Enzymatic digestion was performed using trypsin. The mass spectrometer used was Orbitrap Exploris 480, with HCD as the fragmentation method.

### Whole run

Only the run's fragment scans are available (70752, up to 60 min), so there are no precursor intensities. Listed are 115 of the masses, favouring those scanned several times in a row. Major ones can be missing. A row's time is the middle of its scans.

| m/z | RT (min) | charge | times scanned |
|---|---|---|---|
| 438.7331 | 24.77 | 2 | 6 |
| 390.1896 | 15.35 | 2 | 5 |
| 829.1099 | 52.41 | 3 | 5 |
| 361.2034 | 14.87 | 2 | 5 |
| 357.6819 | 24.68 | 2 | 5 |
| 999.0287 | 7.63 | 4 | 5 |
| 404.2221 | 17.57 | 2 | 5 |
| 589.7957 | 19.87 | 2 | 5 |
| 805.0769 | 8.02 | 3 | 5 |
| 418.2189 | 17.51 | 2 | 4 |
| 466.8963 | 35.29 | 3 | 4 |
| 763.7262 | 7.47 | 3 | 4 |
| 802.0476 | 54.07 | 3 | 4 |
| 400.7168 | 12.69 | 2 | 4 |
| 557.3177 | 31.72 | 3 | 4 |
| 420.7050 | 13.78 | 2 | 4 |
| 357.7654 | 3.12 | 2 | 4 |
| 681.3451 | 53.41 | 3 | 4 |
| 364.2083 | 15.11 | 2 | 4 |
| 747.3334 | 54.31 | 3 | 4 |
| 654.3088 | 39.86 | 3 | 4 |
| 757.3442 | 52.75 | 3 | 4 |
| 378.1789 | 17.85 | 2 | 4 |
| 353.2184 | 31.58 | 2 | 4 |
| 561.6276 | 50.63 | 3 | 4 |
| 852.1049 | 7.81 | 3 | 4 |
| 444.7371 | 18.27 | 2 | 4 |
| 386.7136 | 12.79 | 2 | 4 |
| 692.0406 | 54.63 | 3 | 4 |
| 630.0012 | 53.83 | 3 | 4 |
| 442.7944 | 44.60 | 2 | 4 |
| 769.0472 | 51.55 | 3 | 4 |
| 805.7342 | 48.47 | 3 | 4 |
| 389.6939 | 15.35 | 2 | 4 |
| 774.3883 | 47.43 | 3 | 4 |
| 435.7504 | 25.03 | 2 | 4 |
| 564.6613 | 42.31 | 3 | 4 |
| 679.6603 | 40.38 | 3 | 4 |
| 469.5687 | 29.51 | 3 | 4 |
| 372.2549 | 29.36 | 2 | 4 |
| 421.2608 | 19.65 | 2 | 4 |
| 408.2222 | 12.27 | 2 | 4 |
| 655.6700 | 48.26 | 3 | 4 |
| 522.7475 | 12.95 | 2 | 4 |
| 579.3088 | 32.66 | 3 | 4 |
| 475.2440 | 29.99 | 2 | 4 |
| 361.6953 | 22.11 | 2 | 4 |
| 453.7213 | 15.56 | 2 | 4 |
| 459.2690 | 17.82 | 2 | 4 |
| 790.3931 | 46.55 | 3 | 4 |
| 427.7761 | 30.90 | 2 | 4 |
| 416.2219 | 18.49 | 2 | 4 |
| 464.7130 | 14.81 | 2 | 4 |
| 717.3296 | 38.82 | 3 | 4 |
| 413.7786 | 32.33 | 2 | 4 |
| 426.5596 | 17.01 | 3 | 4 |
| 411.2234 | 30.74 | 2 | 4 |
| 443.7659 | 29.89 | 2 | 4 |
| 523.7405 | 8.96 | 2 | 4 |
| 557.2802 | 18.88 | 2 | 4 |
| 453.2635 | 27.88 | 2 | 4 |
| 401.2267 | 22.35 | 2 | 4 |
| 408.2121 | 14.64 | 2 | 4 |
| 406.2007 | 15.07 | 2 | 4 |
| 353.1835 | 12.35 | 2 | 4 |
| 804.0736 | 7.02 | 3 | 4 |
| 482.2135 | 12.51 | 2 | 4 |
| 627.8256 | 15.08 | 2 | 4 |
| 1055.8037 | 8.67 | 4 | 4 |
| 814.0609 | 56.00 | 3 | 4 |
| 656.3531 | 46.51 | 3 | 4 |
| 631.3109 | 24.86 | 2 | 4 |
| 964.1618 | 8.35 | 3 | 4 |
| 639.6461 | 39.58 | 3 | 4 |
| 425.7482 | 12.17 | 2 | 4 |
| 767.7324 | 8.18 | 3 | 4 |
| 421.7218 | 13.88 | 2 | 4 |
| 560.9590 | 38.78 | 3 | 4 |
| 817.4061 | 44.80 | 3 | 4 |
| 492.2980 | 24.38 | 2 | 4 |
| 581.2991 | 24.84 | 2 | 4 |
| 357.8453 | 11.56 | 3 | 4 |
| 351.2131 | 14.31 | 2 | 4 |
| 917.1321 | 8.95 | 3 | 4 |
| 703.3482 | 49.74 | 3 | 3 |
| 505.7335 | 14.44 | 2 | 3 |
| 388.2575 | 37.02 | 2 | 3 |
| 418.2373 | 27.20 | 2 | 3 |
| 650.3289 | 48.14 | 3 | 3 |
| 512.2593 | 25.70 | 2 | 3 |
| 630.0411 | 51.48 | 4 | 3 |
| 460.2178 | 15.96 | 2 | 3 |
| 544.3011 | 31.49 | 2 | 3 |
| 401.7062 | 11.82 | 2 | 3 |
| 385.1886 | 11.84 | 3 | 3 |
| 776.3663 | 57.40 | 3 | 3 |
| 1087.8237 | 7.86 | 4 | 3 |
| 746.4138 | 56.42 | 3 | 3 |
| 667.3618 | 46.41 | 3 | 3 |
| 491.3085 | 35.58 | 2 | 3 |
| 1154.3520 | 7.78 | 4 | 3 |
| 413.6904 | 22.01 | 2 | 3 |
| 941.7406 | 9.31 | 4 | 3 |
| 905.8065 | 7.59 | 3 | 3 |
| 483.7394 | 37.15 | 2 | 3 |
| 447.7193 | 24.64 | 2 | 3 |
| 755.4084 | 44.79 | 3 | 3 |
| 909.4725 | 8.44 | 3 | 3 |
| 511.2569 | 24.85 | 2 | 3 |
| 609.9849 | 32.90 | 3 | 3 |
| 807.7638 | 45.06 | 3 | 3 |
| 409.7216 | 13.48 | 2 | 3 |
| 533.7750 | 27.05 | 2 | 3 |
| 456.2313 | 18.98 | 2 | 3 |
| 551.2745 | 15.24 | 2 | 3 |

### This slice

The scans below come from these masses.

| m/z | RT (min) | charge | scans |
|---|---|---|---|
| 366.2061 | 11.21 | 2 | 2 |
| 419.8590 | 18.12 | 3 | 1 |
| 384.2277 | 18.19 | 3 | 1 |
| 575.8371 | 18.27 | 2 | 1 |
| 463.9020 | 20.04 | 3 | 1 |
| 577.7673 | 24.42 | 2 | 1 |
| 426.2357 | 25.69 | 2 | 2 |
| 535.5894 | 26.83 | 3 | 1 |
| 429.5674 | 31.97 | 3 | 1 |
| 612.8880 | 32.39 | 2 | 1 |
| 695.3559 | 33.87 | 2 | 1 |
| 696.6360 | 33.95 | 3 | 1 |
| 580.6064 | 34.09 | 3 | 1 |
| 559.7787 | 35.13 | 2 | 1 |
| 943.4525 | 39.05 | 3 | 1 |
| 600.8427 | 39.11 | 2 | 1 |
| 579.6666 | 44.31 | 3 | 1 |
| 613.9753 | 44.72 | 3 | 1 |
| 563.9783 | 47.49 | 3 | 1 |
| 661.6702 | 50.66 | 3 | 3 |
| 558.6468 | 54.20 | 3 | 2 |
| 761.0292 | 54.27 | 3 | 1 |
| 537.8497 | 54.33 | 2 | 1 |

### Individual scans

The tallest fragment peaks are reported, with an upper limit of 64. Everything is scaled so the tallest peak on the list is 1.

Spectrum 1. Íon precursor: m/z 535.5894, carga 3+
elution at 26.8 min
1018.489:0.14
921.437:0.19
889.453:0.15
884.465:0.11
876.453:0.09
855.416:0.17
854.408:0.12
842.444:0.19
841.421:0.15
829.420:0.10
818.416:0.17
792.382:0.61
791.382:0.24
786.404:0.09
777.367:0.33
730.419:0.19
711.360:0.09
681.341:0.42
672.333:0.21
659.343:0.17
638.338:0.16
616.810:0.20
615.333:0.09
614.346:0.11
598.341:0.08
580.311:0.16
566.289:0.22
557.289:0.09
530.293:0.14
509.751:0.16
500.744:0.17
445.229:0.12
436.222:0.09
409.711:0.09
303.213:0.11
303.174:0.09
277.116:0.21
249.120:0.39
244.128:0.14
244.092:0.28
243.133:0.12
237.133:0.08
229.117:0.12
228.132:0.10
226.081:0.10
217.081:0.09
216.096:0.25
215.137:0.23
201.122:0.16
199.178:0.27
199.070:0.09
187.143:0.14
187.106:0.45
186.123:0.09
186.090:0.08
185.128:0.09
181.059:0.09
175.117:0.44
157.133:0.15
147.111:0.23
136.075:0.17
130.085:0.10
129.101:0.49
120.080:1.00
Assigned peaks:
  175.117 y1
  580.311 y4
  818.416 y6
  409.711 y6++
  889.453 y7
  445.229 y7++
  1018.489 y8
  509.751 y8++
  566.289 y9++
  616.810 y10++
  681.341 y11++
  244.092 b2
  436.222 y7-H2O++
  500.744 y8-H2O++
  557.289 y9-H2O++
  672.333 y11-H2O++
  226.081 b2-H2O
  216.096 a2
  136.075 immonium Y
Likeliest peptide: NEETLQ[+0.9840]AHTYLER
Posterior probability: 0.99

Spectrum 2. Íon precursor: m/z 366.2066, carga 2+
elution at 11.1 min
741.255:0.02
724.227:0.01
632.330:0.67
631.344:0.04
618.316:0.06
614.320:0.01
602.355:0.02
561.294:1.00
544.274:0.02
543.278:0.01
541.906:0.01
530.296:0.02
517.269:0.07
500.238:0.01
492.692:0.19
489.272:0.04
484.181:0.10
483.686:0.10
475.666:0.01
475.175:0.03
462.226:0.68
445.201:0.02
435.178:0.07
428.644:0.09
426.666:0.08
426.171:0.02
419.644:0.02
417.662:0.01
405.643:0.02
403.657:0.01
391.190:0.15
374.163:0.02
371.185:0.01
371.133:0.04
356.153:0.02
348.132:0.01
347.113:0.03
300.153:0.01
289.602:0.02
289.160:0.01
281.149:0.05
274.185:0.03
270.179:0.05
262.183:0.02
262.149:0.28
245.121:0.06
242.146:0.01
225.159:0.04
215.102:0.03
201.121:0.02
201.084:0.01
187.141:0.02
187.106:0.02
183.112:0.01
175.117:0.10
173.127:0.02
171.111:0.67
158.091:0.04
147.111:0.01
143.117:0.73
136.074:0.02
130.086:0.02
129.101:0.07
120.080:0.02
Assigned peaks:
  175.117 y1
  262.149 y2
  391.190 y3
  462.226 y4
  561.294 y5
  281.149 y5++
  632.330 y6
  171.111 b2
  270.179 b3
  158.091 y1-NH3
  245.121 y2-NH3
  374.163 y3-NH3
  445.201 y4-NH3
  543.278 y5-H2O
  614.320 y6-H2O
  143.117 a2
  201.084 int. AE
  242.146 int. AVA
  300.153 int. VAE
Likeliest peptide: VAVAESR
Posterior probability: 0.99

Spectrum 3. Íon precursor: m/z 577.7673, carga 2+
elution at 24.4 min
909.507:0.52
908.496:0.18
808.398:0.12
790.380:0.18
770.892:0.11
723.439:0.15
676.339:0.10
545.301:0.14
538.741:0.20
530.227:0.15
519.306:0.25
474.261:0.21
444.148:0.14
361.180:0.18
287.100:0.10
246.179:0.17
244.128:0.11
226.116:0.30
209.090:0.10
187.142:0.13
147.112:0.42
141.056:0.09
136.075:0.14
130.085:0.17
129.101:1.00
Assigned peaks: no ion series assigned
Likeliest peptide: no confident match

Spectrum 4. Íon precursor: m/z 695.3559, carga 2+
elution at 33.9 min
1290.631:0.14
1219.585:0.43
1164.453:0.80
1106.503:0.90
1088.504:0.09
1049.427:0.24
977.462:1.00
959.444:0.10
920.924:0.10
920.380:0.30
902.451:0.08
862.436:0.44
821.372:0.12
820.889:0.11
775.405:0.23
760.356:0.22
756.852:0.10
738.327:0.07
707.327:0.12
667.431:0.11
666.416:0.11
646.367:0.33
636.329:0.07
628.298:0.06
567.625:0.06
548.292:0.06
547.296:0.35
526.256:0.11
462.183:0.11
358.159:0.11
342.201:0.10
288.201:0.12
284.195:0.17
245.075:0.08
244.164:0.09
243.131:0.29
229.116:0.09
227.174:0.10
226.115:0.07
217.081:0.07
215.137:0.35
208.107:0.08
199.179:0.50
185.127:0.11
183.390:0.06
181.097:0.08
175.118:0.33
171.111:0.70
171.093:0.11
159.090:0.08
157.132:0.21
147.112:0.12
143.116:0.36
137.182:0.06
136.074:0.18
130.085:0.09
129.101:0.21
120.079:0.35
Assigned peaks:
  175.118 y1
  288.201 y2
  547.296 y4
  646.367 y5
  775.405 y6
  862.436 y7
  977.462 y8
  1106.503 y9
  1219.585 y10
  1290.631 y11
  171.111 b2
  284.195 b3
  959.444 y8-H2O
  143.116 a2
  157.132 int. AL-CO
  185.127 int. AL
  215.137 int. LE-CO
  217.081 int. SE
  229.116 int. EV
  243.131 int. LE
  245.075 int. ED
  358.159 int. LED
Likeliest peptide: VALEDSEVC[+57.0215]VIR
Posterior probability: 0.99

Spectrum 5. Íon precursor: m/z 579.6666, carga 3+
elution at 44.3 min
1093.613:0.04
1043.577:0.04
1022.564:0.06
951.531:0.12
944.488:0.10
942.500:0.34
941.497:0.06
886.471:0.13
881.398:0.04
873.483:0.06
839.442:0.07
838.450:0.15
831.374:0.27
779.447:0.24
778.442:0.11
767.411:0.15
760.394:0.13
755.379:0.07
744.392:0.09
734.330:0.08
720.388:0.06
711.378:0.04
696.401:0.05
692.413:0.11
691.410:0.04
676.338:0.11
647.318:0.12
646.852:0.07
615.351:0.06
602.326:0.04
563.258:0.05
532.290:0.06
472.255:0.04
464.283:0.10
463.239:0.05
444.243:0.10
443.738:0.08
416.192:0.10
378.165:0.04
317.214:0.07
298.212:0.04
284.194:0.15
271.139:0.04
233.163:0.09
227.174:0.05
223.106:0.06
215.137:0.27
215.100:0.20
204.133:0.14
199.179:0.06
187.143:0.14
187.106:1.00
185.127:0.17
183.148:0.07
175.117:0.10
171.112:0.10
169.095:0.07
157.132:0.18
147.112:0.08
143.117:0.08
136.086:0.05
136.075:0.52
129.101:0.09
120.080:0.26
Assigned peaks:
  175.117 y1
  767.411 y7
  838.450 y8
  951.531 y9
  1022.564 y10
  1093.613 y11
  646.852 y13++
  720.388 y14++
  185.127 b2
  298.212 b3
  711.378 y14-H2O++
  602.326 b13-H2O++
  157.132 a2
  120.080 immonium F
Likeliest peptide: ALLFAQAALAGGHEIVR
Posterior probability: 0.98
Likely co-fragmented peptide: DVYSNIFLGK [z=2] - y1 147.112, y2 204.133, b2 215.100, y3 317.214, b3 378.165, y4 464.283, y6 691.410, y7 778.442, y8 941.497

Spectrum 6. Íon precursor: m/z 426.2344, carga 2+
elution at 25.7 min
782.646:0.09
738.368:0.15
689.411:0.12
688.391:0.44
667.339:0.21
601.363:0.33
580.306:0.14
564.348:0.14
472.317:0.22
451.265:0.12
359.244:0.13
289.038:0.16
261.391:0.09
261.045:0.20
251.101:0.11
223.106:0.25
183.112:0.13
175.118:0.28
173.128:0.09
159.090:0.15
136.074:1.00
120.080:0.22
Assigned peaks:
  175.118 y1
  359.244 y3
  472.317 y4
  601.363 y5
  688.391 y6
  251.101 b2
  223.106 a2
  136.074 immonium Y
Likeliest peptide: YSELALR
Posterior probability: 0.90

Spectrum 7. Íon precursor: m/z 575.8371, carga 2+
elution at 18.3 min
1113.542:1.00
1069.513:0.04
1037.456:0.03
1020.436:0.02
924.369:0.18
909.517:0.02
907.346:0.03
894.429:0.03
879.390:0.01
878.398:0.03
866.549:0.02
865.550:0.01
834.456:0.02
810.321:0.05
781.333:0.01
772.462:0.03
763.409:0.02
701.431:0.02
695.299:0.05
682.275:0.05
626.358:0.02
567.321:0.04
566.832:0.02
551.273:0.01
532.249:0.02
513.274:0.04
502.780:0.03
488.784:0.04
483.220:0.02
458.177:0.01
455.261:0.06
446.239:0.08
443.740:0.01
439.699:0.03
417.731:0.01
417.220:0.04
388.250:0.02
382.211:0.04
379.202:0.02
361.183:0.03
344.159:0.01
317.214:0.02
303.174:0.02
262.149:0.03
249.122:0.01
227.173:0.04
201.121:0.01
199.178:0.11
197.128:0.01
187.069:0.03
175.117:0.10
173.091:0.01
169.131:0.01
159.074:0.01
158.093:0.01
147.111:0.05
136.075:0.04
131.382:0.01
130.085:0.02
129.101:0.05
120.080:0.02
Assigned peaks:
  147.111 y1
  317.214 y3
  388.250 y4
  513.274 b4
  626.358 b5
  763.409 b6
  382.211 b6++
  834.456 b7
  417.731 b7++
  446.239 b8++
  502.780 b9++
  129.101 y1-H2O
  130.085 y1-NH3
  488.784 y9-H2O++
  566.832 precursor-H2O++
  567.321 precursor-NH3++
Likeliest peptide: RLQDLHAGLK
Posterior probability: 0.98

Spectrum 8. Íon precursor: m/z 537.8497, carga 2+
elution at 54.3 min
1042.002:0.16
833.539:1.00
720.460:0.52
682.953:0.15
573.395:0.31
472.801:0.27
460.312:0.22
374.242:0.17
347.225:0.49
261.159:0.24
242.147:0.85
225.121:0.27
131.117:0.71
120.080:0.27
Assigned peaks:
  347.225 y3
  460.312 y4
  573.395 y5
  720.460 y6
  833.539 y7
  242.147 b2
  225.121 b2-NH3
  261.159 int. IF
  374.242 int. IFL
  120.080 immonium F
Likeliest peptide: LQIFLISLK
Posterior probability: 0.99

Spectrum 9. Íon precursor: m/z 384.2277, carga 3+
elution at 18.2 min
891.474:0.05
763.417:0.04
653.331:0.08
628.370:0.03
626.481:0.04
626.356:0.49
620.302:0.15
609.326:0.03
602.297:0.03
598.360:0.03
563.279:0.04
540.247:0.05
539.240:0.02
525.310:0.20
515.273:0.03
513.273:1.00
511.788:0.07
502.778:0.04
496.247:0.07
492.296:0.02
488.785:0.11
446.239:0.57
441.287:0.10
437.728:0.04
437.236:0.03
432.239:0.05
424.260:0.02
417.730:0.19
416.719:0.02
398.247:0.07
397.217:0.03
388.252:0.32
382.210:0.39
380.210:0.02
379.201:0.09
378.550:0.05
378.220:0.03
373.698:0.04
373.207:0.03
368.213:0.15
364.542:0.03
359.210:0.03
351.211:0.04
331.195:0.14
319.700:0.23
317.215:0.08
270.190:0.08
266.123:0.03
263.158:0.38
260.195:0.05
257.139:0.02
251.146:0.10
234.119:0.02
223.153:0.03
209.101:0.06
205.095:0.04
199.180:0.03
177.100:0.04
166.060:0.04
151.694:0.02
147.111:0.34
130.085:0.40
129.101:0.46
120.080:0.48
The same neutral mass as scan 7, at another charge and at about the same time. Recurring here: scan 7's b6, b6++, b7++, b8++, b9++, y1, y3 and y4.
Assigned peaks:
  147.111 y1
  260.195 y2
  317.215 y3
  388.252 y4
  525.310 y5
  263.158 y5++
  319.700 y6++
  270.190 b2
  398.247 b3
  513.273 b4
  257.139 b4++
  626.356 b5
  763.417 b6
  382.210 b6++
  417.730 b7++
  891.474 b8
  446.239 b8++
  502.778 b9++
  129.101 y1-H2O
  130.085 y1-NH3
  432.239 y8-H2O++
  496.247 b4-NH3
  609.326 b5-NH3
  373.207 b6-H2O++
  373.698 b6-NH3++
  437.236 b8-H2O++
  437.728 b8-NH3++
  598.360 a5
  378.220 precursor-H2O+++
  378.550 precursor-NH3+++
  209.101 int. HA
  223.153 int. LH-CO
  251.146 int. LH
  266.123 int. HAG
Likeliest peptide: RLQDLHAGLK
Posterior probability: 0.99

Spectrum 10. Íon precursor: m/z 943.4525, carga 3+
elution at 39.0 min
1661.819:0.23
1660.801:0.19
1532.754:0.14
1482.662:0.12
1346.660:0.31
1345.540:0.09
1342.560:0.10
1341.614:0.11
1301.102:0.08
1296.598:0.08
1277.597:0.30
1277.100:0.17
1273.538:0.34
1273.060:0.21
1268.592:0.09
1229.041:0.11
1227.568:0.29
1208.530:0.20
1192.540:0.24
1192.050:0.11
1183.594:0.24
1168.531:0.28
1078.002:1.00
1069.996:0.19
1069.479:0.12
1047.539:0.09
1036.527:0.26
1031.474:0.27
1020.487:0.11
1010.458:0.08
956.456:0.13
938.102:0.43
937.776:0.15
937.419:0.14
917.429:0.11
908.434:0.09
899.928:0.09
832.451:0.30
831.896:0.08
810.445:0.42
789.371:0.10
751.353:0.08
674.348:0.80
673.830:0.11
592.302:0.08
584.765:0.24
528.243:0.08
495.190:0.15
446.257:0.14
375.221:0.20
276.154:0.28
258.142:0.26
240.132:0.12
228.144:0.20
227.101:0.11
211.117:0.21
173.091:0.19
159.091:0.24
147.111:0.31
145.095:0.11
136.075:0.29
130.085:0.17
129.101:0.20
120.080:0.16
Assigned peaks:
  147.111 y1
  276.154 y2
  375.221 y3
  446.257 y4
  674.348 y6
  789.371 y7
  917.429 y8
  1031.474 y9
  1168.531 y10
  584.765 y10++
  1296.598 y11
  1482.662 y12
  1301.102 y22++
  228.144 b2
  810.445 b8
  1036.527 b10
  1183.594 b11
  592.302 b11++
  1346.660 b12
  673.830 b12++
  1532.754 b13
  1660.801 b14
  956.456 b16++
  1020.487 b17++
  1078.002 b18++
  1192.050 b20++
  1227.568 b21++
  1277.100 b22++
  1341.614 b23++
  129.101 y1-H2O
  130.085 y1-NH3
  258.142 y2-H2O
  1208.530 y20-NH3++
  211.117 b2-NH3
  1069.479 b18-NH3++
  1268.592 b22-NH3++
  937.776 precursor-NH3+++
  227.101 int. EP
  240.132 int. PAA
  495.190 int. HNQD
  528.243 int. PMAVE
  120.080 immonium F
  136.075 immonium Y
  159.091 immonium W
  1277.597 b22++ M+1
Likeliest peptide: ARPAALTEPEFYWQHNQDPMAVEK
Posterior probability: 0.99

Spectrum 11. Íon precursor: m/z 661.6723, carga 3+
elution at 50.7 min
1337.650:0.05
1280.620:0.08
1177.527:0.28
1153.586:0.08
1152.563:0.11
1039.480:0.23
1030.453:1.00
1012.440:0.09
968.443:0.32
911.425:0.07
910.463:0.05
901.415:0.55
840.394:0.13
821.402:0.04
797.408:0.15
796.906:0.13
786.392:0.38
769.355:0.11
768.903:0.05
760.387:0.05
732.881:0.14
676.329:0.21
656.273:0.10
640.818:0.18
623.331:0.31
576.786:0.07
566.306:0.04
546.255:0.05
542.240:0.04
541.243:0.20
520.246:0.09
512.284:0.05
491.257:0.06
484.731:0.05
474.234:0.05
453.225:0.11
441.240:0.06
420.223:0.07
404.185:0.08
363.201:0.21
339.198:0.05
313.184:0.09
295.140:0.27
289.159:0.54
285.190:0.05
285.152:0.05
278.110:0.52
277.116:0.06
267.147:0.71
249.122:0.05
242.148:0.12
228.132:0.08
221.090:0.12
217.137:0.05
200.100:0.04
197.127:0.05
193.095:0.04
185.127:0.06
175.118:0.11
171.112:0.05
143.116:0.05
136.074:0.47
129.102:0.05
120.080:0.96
Assigned peaks:
  175.118 y1
  289.159 y2
  404.185 y3
  541.243 y4
  656.273 y5
  769.355 y6
  840.394 y7
  911.425 y8
  968.443 y9
  484.731 y9++
  1039.480 y10
  520.246 y10++
  1152.563 y11
  576.786 y11++
  1280.620 y13
  640.818 y13++
  676.329 y14++
  732.881 y15++
  796.906 y17++
  910.463 y20++
  221.090 b2
  278.110 b3
  760.387 b9
  193.095 a2
  200.100 int. AGA
  228.132 int. GGL
  242.148 int. LGA
  285.152 int. GGLG
  313.184 int. GALA
  136.074 immonium Y
  797.408 y17++ M+1
Likeliest peptide: YGGLGALAGALAGAAIDHN[+0.9840]NR
Posterior probability: 0.95

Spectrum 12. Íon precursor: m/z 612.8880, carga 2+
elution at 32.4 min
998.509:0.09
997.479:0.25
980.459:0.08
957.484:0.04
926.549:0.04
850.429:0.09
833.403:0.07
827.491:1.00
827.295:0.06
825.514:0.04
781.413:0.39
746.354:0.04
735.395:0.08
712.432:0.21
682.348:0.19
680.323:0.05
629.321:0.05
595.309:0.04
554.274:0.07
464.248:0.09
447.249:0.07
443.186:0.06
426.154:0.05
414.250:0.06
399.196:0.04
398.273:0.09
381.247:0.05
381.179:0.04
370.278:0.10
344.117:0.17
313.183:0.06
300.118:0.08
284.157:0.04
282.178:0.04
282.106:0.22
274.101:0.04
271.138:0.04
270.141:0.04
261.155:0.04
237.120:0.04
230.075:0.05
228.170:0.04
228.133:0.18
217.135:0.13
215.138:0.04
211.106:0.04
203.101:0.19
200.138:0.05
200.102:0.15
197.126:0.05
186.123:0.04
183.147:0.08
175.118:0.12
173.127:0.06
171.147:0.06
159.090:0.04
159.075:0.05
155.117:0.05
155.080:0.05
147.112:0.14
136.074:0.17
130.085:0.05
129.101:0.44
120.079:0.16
Assigned peaks:
  147.112 y1
  261.155 y3
  447.249 y5
  827.491 y9
  414.250 y9++
  926.549 y10
  228.170 b2
  398.273 b4
  129.101 y1-H2O
  130.085 y1-NH3
  186.123 y2-H2O
  712.432 y8-H2O
  282.178 b3-NH3
  381.247 b4-NH3
  370.278 a4
Likeliest peptide: KVAVPGLISVGGK
Posterior probability: 0.99

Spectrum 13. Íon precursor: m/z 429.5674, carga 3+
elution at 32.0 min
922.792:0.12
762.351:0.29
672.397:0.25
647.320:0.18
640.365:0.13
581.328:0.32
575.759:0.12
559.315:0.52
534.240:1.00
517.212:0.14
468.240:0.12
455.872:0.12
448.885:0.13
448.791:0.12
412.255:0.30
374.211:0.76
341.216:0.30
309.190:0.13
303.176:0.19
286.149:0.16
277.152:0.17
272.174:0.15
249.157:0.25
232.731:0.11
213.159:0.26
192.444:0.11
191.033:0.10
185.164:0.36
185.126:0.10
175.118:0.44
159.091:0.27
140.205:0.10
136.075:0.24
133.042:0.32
Assigned peaks:
  175.118 y1
  303.176 y2
  374.211 y3
  534.240 y4
  647.320 y5
  762.351 y6
  213.159 b2
  341.216 b3
  412.255 b4
  640.365 b6
  286.149 y2-NH3
  517.212 y4-NH3
  185.164 a2
  185.126 int. AL
  133.042 immonium C(cam)
Likeliest peptide: IVQALDLC[+57.0215]AQR
Posterior probability: 0.99

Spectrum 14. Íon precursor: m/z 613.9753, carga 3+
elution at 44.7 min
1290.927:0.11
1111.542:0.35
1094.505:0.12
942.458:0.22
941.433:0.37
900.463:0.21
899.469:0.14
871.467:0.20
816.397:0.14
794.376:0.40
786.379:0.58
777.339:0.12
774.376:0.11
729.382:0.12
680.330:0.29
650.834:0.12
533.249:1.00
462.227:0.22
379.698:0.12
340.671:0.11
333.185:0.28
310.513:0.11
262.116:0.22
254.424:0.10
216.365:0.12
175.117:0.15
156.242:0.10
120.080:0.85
Assigned peaks:
  175.117 y1
  333.185 y3
  462.227 y4
  680.330 y6
  340.671 y6++
  794.376 y7
  941.433 y8
  1111.542 y10
  533.249 b4
  786.379 b7
  899.469 b8
  777.339 y7-NH3
  1094.505 y10-NH3
  774.376 b14-NH3++
  871.467 a8
  262.116 int. FN
  120.080 immonium F
Likeliest peptide: FRDNPVGIFNFAEGTR
Posterior probability: 0.99

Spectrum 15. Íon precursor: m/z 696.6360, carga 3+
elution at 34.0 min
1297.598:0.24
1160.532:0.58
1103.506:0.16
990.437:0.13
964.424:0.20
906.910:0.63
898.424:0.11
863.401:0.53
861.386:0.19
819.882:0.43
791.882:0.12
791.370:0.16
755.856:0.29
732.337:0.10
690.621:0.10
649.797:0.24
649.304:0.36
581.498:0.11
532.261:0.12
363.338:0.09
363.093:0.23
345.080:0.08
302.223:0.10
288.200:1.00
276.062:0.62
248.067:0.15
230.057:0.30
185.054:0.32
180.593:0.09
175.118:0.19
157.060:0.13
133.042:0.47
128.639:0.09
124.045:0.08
Assigned peaks:
  175.118 y1
  288.200 y2
  532.261 y4
  732.337 y6
  861.386 y7
  990.437 y8
  1103.506 y9
  1160.532 y10
  1297.598 y11
  649.304 y11++
  755.856 y14++
  791.370 y15++
  819.882 y16++
  863.401 y17++
  906.910 y18++
  964.424 y19++
  276.062 b2
  363.093 b3
  345.080 b3-H2O
  133.042 a1
  248.067 a2
  690.621 precursor-H2O+++
Likeliest peptide: C[+57.0215]DSSGAGGVHGLEEEAEDIR
Posterior probability: 0.99

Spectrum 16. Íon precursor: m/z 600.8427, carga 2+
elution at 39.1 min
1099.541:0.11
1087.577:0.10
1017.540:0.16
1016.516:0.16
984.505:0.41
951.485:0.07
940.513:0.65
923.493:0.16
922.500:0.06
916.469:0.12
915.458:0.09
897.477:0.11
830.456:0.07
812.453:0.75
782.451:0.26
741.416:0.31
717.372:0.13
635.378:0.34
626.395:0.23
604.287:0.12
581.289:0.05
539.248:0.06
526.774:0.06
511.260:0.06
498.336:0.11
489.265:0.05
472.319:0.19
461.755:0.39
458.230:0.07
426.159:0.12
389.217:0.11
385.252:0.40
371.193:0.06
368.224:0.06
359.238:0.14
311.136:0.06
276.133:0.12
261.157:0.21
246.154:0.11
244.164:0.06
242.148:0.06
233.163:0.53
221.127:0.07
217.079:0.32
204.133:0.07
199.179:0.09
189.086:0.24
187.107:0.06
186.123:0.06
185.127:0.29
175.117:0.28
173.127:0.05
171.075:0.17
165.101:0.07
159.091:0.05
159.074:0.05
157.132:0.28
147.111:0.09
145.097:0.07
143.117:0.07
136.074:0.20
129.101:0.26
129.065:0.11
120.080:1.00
Assigned peaks:
  175.117 y1
  385.252 y3
  498.336 y4
  626.395 y5
  741.416 y6
  812.453 y7
  940.513 y8
  1087.577 y9
  261.157 b2
  389.217 b3
  368.224 y3-NH3
  922.500 y8-H2O
  923.493 y8-NH3
  461.755 y8-H2O++
  233.163 a2
  242.148 int. QL
  276.133 int. FQ
  120.080 immonium F
Likeliest peptide: LFQADQLPLR
Posterior probability: 0.99

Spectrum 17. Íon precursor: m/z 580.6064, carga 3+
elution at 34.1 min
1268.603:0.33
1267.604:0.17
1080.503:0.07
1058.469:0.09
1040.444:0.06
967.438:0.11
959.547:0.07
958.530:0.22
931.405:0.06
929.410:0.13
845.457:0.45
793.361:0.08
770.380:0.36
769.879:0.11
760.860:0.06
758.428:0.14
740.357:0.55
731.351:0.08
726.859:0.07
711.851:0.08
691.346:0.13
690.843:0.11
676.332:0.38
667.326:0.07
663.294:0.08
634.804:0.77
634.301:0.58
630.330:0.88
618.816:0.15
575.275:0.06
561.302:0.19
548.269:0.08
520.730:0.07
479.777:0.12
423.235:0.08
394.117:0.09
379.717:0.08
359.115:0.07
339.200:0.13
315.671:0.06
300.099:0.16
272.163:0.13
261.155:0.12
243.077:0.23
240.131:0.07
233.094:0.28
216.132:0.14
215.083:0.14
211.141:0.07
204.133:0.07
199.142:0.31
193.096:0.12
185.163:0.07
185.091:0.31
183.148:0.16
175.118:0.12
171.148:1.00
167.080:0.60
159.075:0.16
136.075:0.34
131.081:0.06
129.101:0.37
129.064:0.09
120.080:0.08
Assigned peaks:
  175.118 y1
  630.330 y5
  315.671 y5++
  758.428 y6
  379.717 y6++
  845.457 y7
  423.235 y7++
  958.530 y8
  479.777 y8++
  561.302 y9++
  618.816 y10++
  676.332 y11++
  711.851 y12++
  740.357 y13++
  667.326 y11-H2O++
  731.351 y13-H2O++
  243.077 b2-H2O
  300.099 b3-H2O
  233.094 a2
  359.115 int. GADD
  120.080 immonium F
  136.075 immonium Y
Likeliest peptide: EMGADDYLSKPFNPR
Posterior probability: 0.99

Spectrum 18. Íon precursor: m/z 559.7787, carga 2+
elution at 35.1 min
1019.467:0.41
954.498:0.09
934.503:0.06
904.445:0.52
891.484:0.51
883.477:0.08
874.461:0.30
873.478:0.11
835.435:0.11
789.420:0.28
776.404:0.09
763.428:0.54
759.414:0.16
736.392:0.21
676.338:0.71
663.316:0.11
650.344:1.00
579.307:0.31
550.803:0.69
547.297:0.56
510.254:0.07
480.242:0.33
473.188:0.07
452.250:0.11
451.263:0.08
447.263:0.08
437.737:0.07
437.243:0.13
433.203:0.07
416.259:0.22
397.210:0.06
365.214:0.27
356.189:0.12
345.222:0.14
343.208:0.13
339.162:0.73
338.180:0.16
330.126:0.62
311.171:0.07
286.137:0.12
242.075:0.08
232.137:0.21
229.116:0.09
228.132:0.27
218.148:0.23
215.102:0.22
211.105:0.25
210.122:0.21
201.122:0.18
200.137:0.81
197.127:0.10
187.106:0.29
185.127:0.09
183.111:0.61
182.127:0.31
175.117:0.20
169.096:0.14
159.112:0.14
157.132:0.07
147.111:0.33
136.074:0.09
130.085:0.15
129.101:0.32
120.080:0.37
Assigned peaks: no ion series assigned
Likeliest peptide: none found

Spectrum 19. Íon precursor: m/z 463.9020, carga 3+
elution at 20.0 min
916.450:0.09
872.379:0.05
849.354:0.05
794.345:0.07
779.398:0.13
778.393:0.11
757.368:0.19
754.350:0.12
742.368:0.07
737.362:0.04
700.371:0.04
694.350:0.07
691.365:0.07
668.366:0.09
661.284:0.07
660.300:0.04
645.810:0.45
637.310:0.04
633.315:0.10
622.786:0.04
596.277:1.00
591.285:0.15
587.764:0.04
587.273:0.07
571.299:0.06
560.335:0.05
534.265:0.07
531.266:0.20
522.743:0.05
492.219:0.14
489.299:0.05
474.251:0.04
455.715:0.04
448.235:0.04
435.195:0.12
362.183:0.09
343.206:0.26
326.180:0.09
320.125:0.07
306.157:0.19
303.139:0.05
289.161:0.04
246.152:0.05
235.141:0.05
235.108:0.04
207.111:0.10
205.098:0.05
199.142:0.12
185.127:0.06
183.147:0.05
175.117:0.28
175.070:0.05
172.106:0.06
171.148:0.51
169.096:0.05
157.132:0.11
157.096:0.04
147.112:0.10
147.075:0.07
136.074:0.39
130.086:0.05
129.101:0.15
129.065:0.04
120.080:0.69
Assigned peaks:
  175.117 y1
  246.152 y2
  343.206 y3
  172.106 y3++
  474.251 y4
  531.266 y5
  660.300 y6
  757.368 y7
  872.379 y8
  596.277 y10++
  645.810 y11++
  199.142 b2
  916.450 b8
  326.180 y3-NH3
  587.273 y10-H2O++
  587.764 y10-NH3++
  171.148 a2
  169.096 int. PA
  435.195 int. YRD
  534.265 int. VYRD
  136.074 immonium Y
Likeliest peptide: VVYRDPEGMPAR
Posterior probability: 0.99

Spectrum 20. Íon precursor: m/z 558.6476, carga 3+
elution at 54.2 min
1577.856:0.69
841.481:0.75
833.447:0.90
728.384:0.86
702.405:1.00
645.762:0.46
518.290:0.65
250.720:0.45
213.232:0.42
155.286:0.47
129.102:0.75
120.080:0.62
Assigned peaks:
  518.290 y4
  702.405 y6
  833.447 y7
  728.384 b7
  841.481 b8
Likeliest peptide: KLSVADNIMAILETR
Posterior probability: 0.90

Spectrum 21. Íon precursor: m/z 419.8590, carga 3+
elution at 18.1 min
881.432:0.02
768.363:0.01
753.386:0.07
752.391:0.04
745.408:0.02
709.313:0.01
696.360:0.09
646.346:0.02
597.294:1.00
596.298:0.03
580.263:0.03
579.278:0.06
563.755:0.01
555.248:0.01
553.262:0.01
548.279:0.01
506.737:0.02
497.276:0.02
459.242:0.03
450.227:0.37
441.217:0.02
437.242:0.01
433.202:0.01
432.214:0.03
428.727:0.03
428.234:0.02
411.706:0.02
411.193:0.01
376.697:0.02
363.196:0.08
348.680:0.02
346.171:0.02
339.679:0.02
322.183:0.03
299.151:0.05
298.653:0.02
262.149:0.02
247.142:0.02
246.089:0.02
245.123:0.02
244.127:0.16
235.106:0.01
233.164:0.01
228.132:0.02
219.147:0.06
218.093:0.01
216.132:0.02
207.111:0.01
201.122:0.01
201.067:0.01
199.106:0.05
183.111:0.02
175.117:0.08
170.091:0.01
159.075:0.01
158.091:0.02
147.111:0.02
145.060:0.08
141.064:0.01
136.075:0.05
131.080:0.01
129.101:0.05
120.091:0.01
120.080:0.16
Assigned peaks:
  175.117 y1
  322.183 y2
  459.242 y3
  596.298 y4
  298.653 y4++
  752.391 y6
  376.697 y6++
  881.432 y7
  441.217 y7++
  506.737 y8++
  563.755 y9++
  246.089 b2
  158.091 y1-NH3
  579.278 y4-NH3
  339.679 y5-NH3++
  432.214 y7-H2O++
  555.248 y9-NH3++
  218.093 a2
  120.080 immonium F
Likeliest peptide: MNMEGVHHFR
Posterior probability: 0.99

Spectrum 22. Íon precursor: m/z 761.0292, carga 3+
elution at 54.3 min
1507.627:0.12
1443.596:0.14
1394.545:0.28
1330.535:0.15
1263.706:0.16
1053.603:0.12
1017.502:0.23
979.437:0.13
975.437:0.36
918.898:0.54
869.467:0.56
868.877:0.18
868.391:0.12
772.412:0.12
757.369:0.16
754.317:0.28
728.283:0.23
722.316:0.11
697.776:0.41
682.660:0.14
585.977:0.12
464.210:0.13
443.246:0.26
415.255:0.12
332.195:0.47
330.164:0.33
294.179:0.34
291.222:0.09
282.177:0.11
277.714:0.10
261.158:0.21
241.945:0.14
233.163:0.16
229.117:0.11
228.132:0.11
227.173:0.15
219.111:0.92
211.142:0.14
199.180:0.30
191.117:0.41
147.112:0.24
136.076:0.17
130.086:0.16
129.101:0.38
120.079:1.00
Assigned peaks:
  147.112 y1
  294.179 y2
  728.283 y6
  1394.545 y12
  697.776 y12++
  1507.627 y13
  754.317 y13++
  918.898 y16++
  975.437 y17++
  219.111 b2
  332.195 b3
  129.101 y1-H2O
  130.086 y1-NH3
  722.316 y13-CH4SO++
  191.117 a2
  199.180 int. IL-CO
  227.173 int. IL
  229.117 int. DI
  330.164 int. LTD
  443.246 int. ILTD
  120.079 immonium F
Likeliest peptide: FAILTDILGDEDHLGDM[+15.9949]DFK
Posterior probability: 0.90

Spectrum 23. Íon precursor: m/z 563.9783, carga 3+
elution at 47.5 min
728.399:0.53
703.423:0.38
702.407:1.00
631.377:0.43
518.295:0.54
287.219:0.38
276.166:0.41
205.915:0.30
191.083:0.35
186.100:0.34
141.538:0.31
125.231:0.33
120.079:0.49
Compared with scan 20, the neutral mass is about 15.99 Da heavier. The peaks in common include scan 20's b7, y4 and y6.
Assigned peaks:
  276.166 y2
  518.295 y4
  631.377 y5
  702.407 y6
  728.399 b7
Likeliest peptide: KLSVADNIM[+15.9949]AILETR
Posterior probability: 0.90

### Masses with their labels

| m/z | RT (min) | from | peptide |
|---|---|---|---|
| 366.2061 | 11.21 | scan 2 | VAVAESR |
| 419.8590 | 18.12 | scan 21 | MNMEGVHHFR |
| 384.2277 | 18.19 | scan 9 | RLQDLHAGLK |
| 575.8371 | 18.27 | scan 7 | RLQDLHAGLK |
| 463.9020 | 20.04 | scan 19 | VVYRDPEGMPAR |
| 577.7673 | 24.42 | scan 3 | unknown |
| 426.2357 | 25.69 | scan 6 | YSELALR |
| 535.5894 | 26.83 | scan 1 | NEETLQ[+0.9840]AHTYLER |
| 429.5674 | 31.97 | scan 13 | IVQALDLC[+57.0215]AQR |
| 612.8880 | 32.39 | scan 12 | KVAVPGLISVGGK |
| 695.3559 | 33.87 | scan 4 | VALEDSEVC[+57.0215]VIR |
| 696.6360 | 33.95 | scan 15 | C[+57.0215]DSSGAGGVHGLEEEAEDIR |
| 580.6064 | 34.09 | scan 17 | EMGADDYLSKPFNPR |
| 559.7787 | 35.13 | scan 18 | unknown |
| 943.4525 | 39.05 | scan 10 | ARPAALTEPEFYWQHNQDPMAVEK |
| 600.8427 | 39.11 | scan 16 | LFQADQLPLR |
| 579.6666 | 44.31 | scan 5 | ALLFAQAALAGGHEIVR |
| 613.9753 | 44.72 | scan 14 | FRDNPVGIFNFAEGTR |
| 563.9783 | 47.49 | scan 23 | KLSVADNIM[+15.9949]AILETR |
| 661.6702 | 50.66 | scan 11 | YGGLGALAGALAGAAIDHN[+0.9840]NR |
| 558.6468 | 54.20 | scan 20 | KLSVADNIMAILETR |
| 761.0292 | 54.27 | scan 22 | FAILTDILGDEDHLGDM[+15.9949]DFK |
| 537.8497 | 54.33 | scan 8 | LQIFLISLK |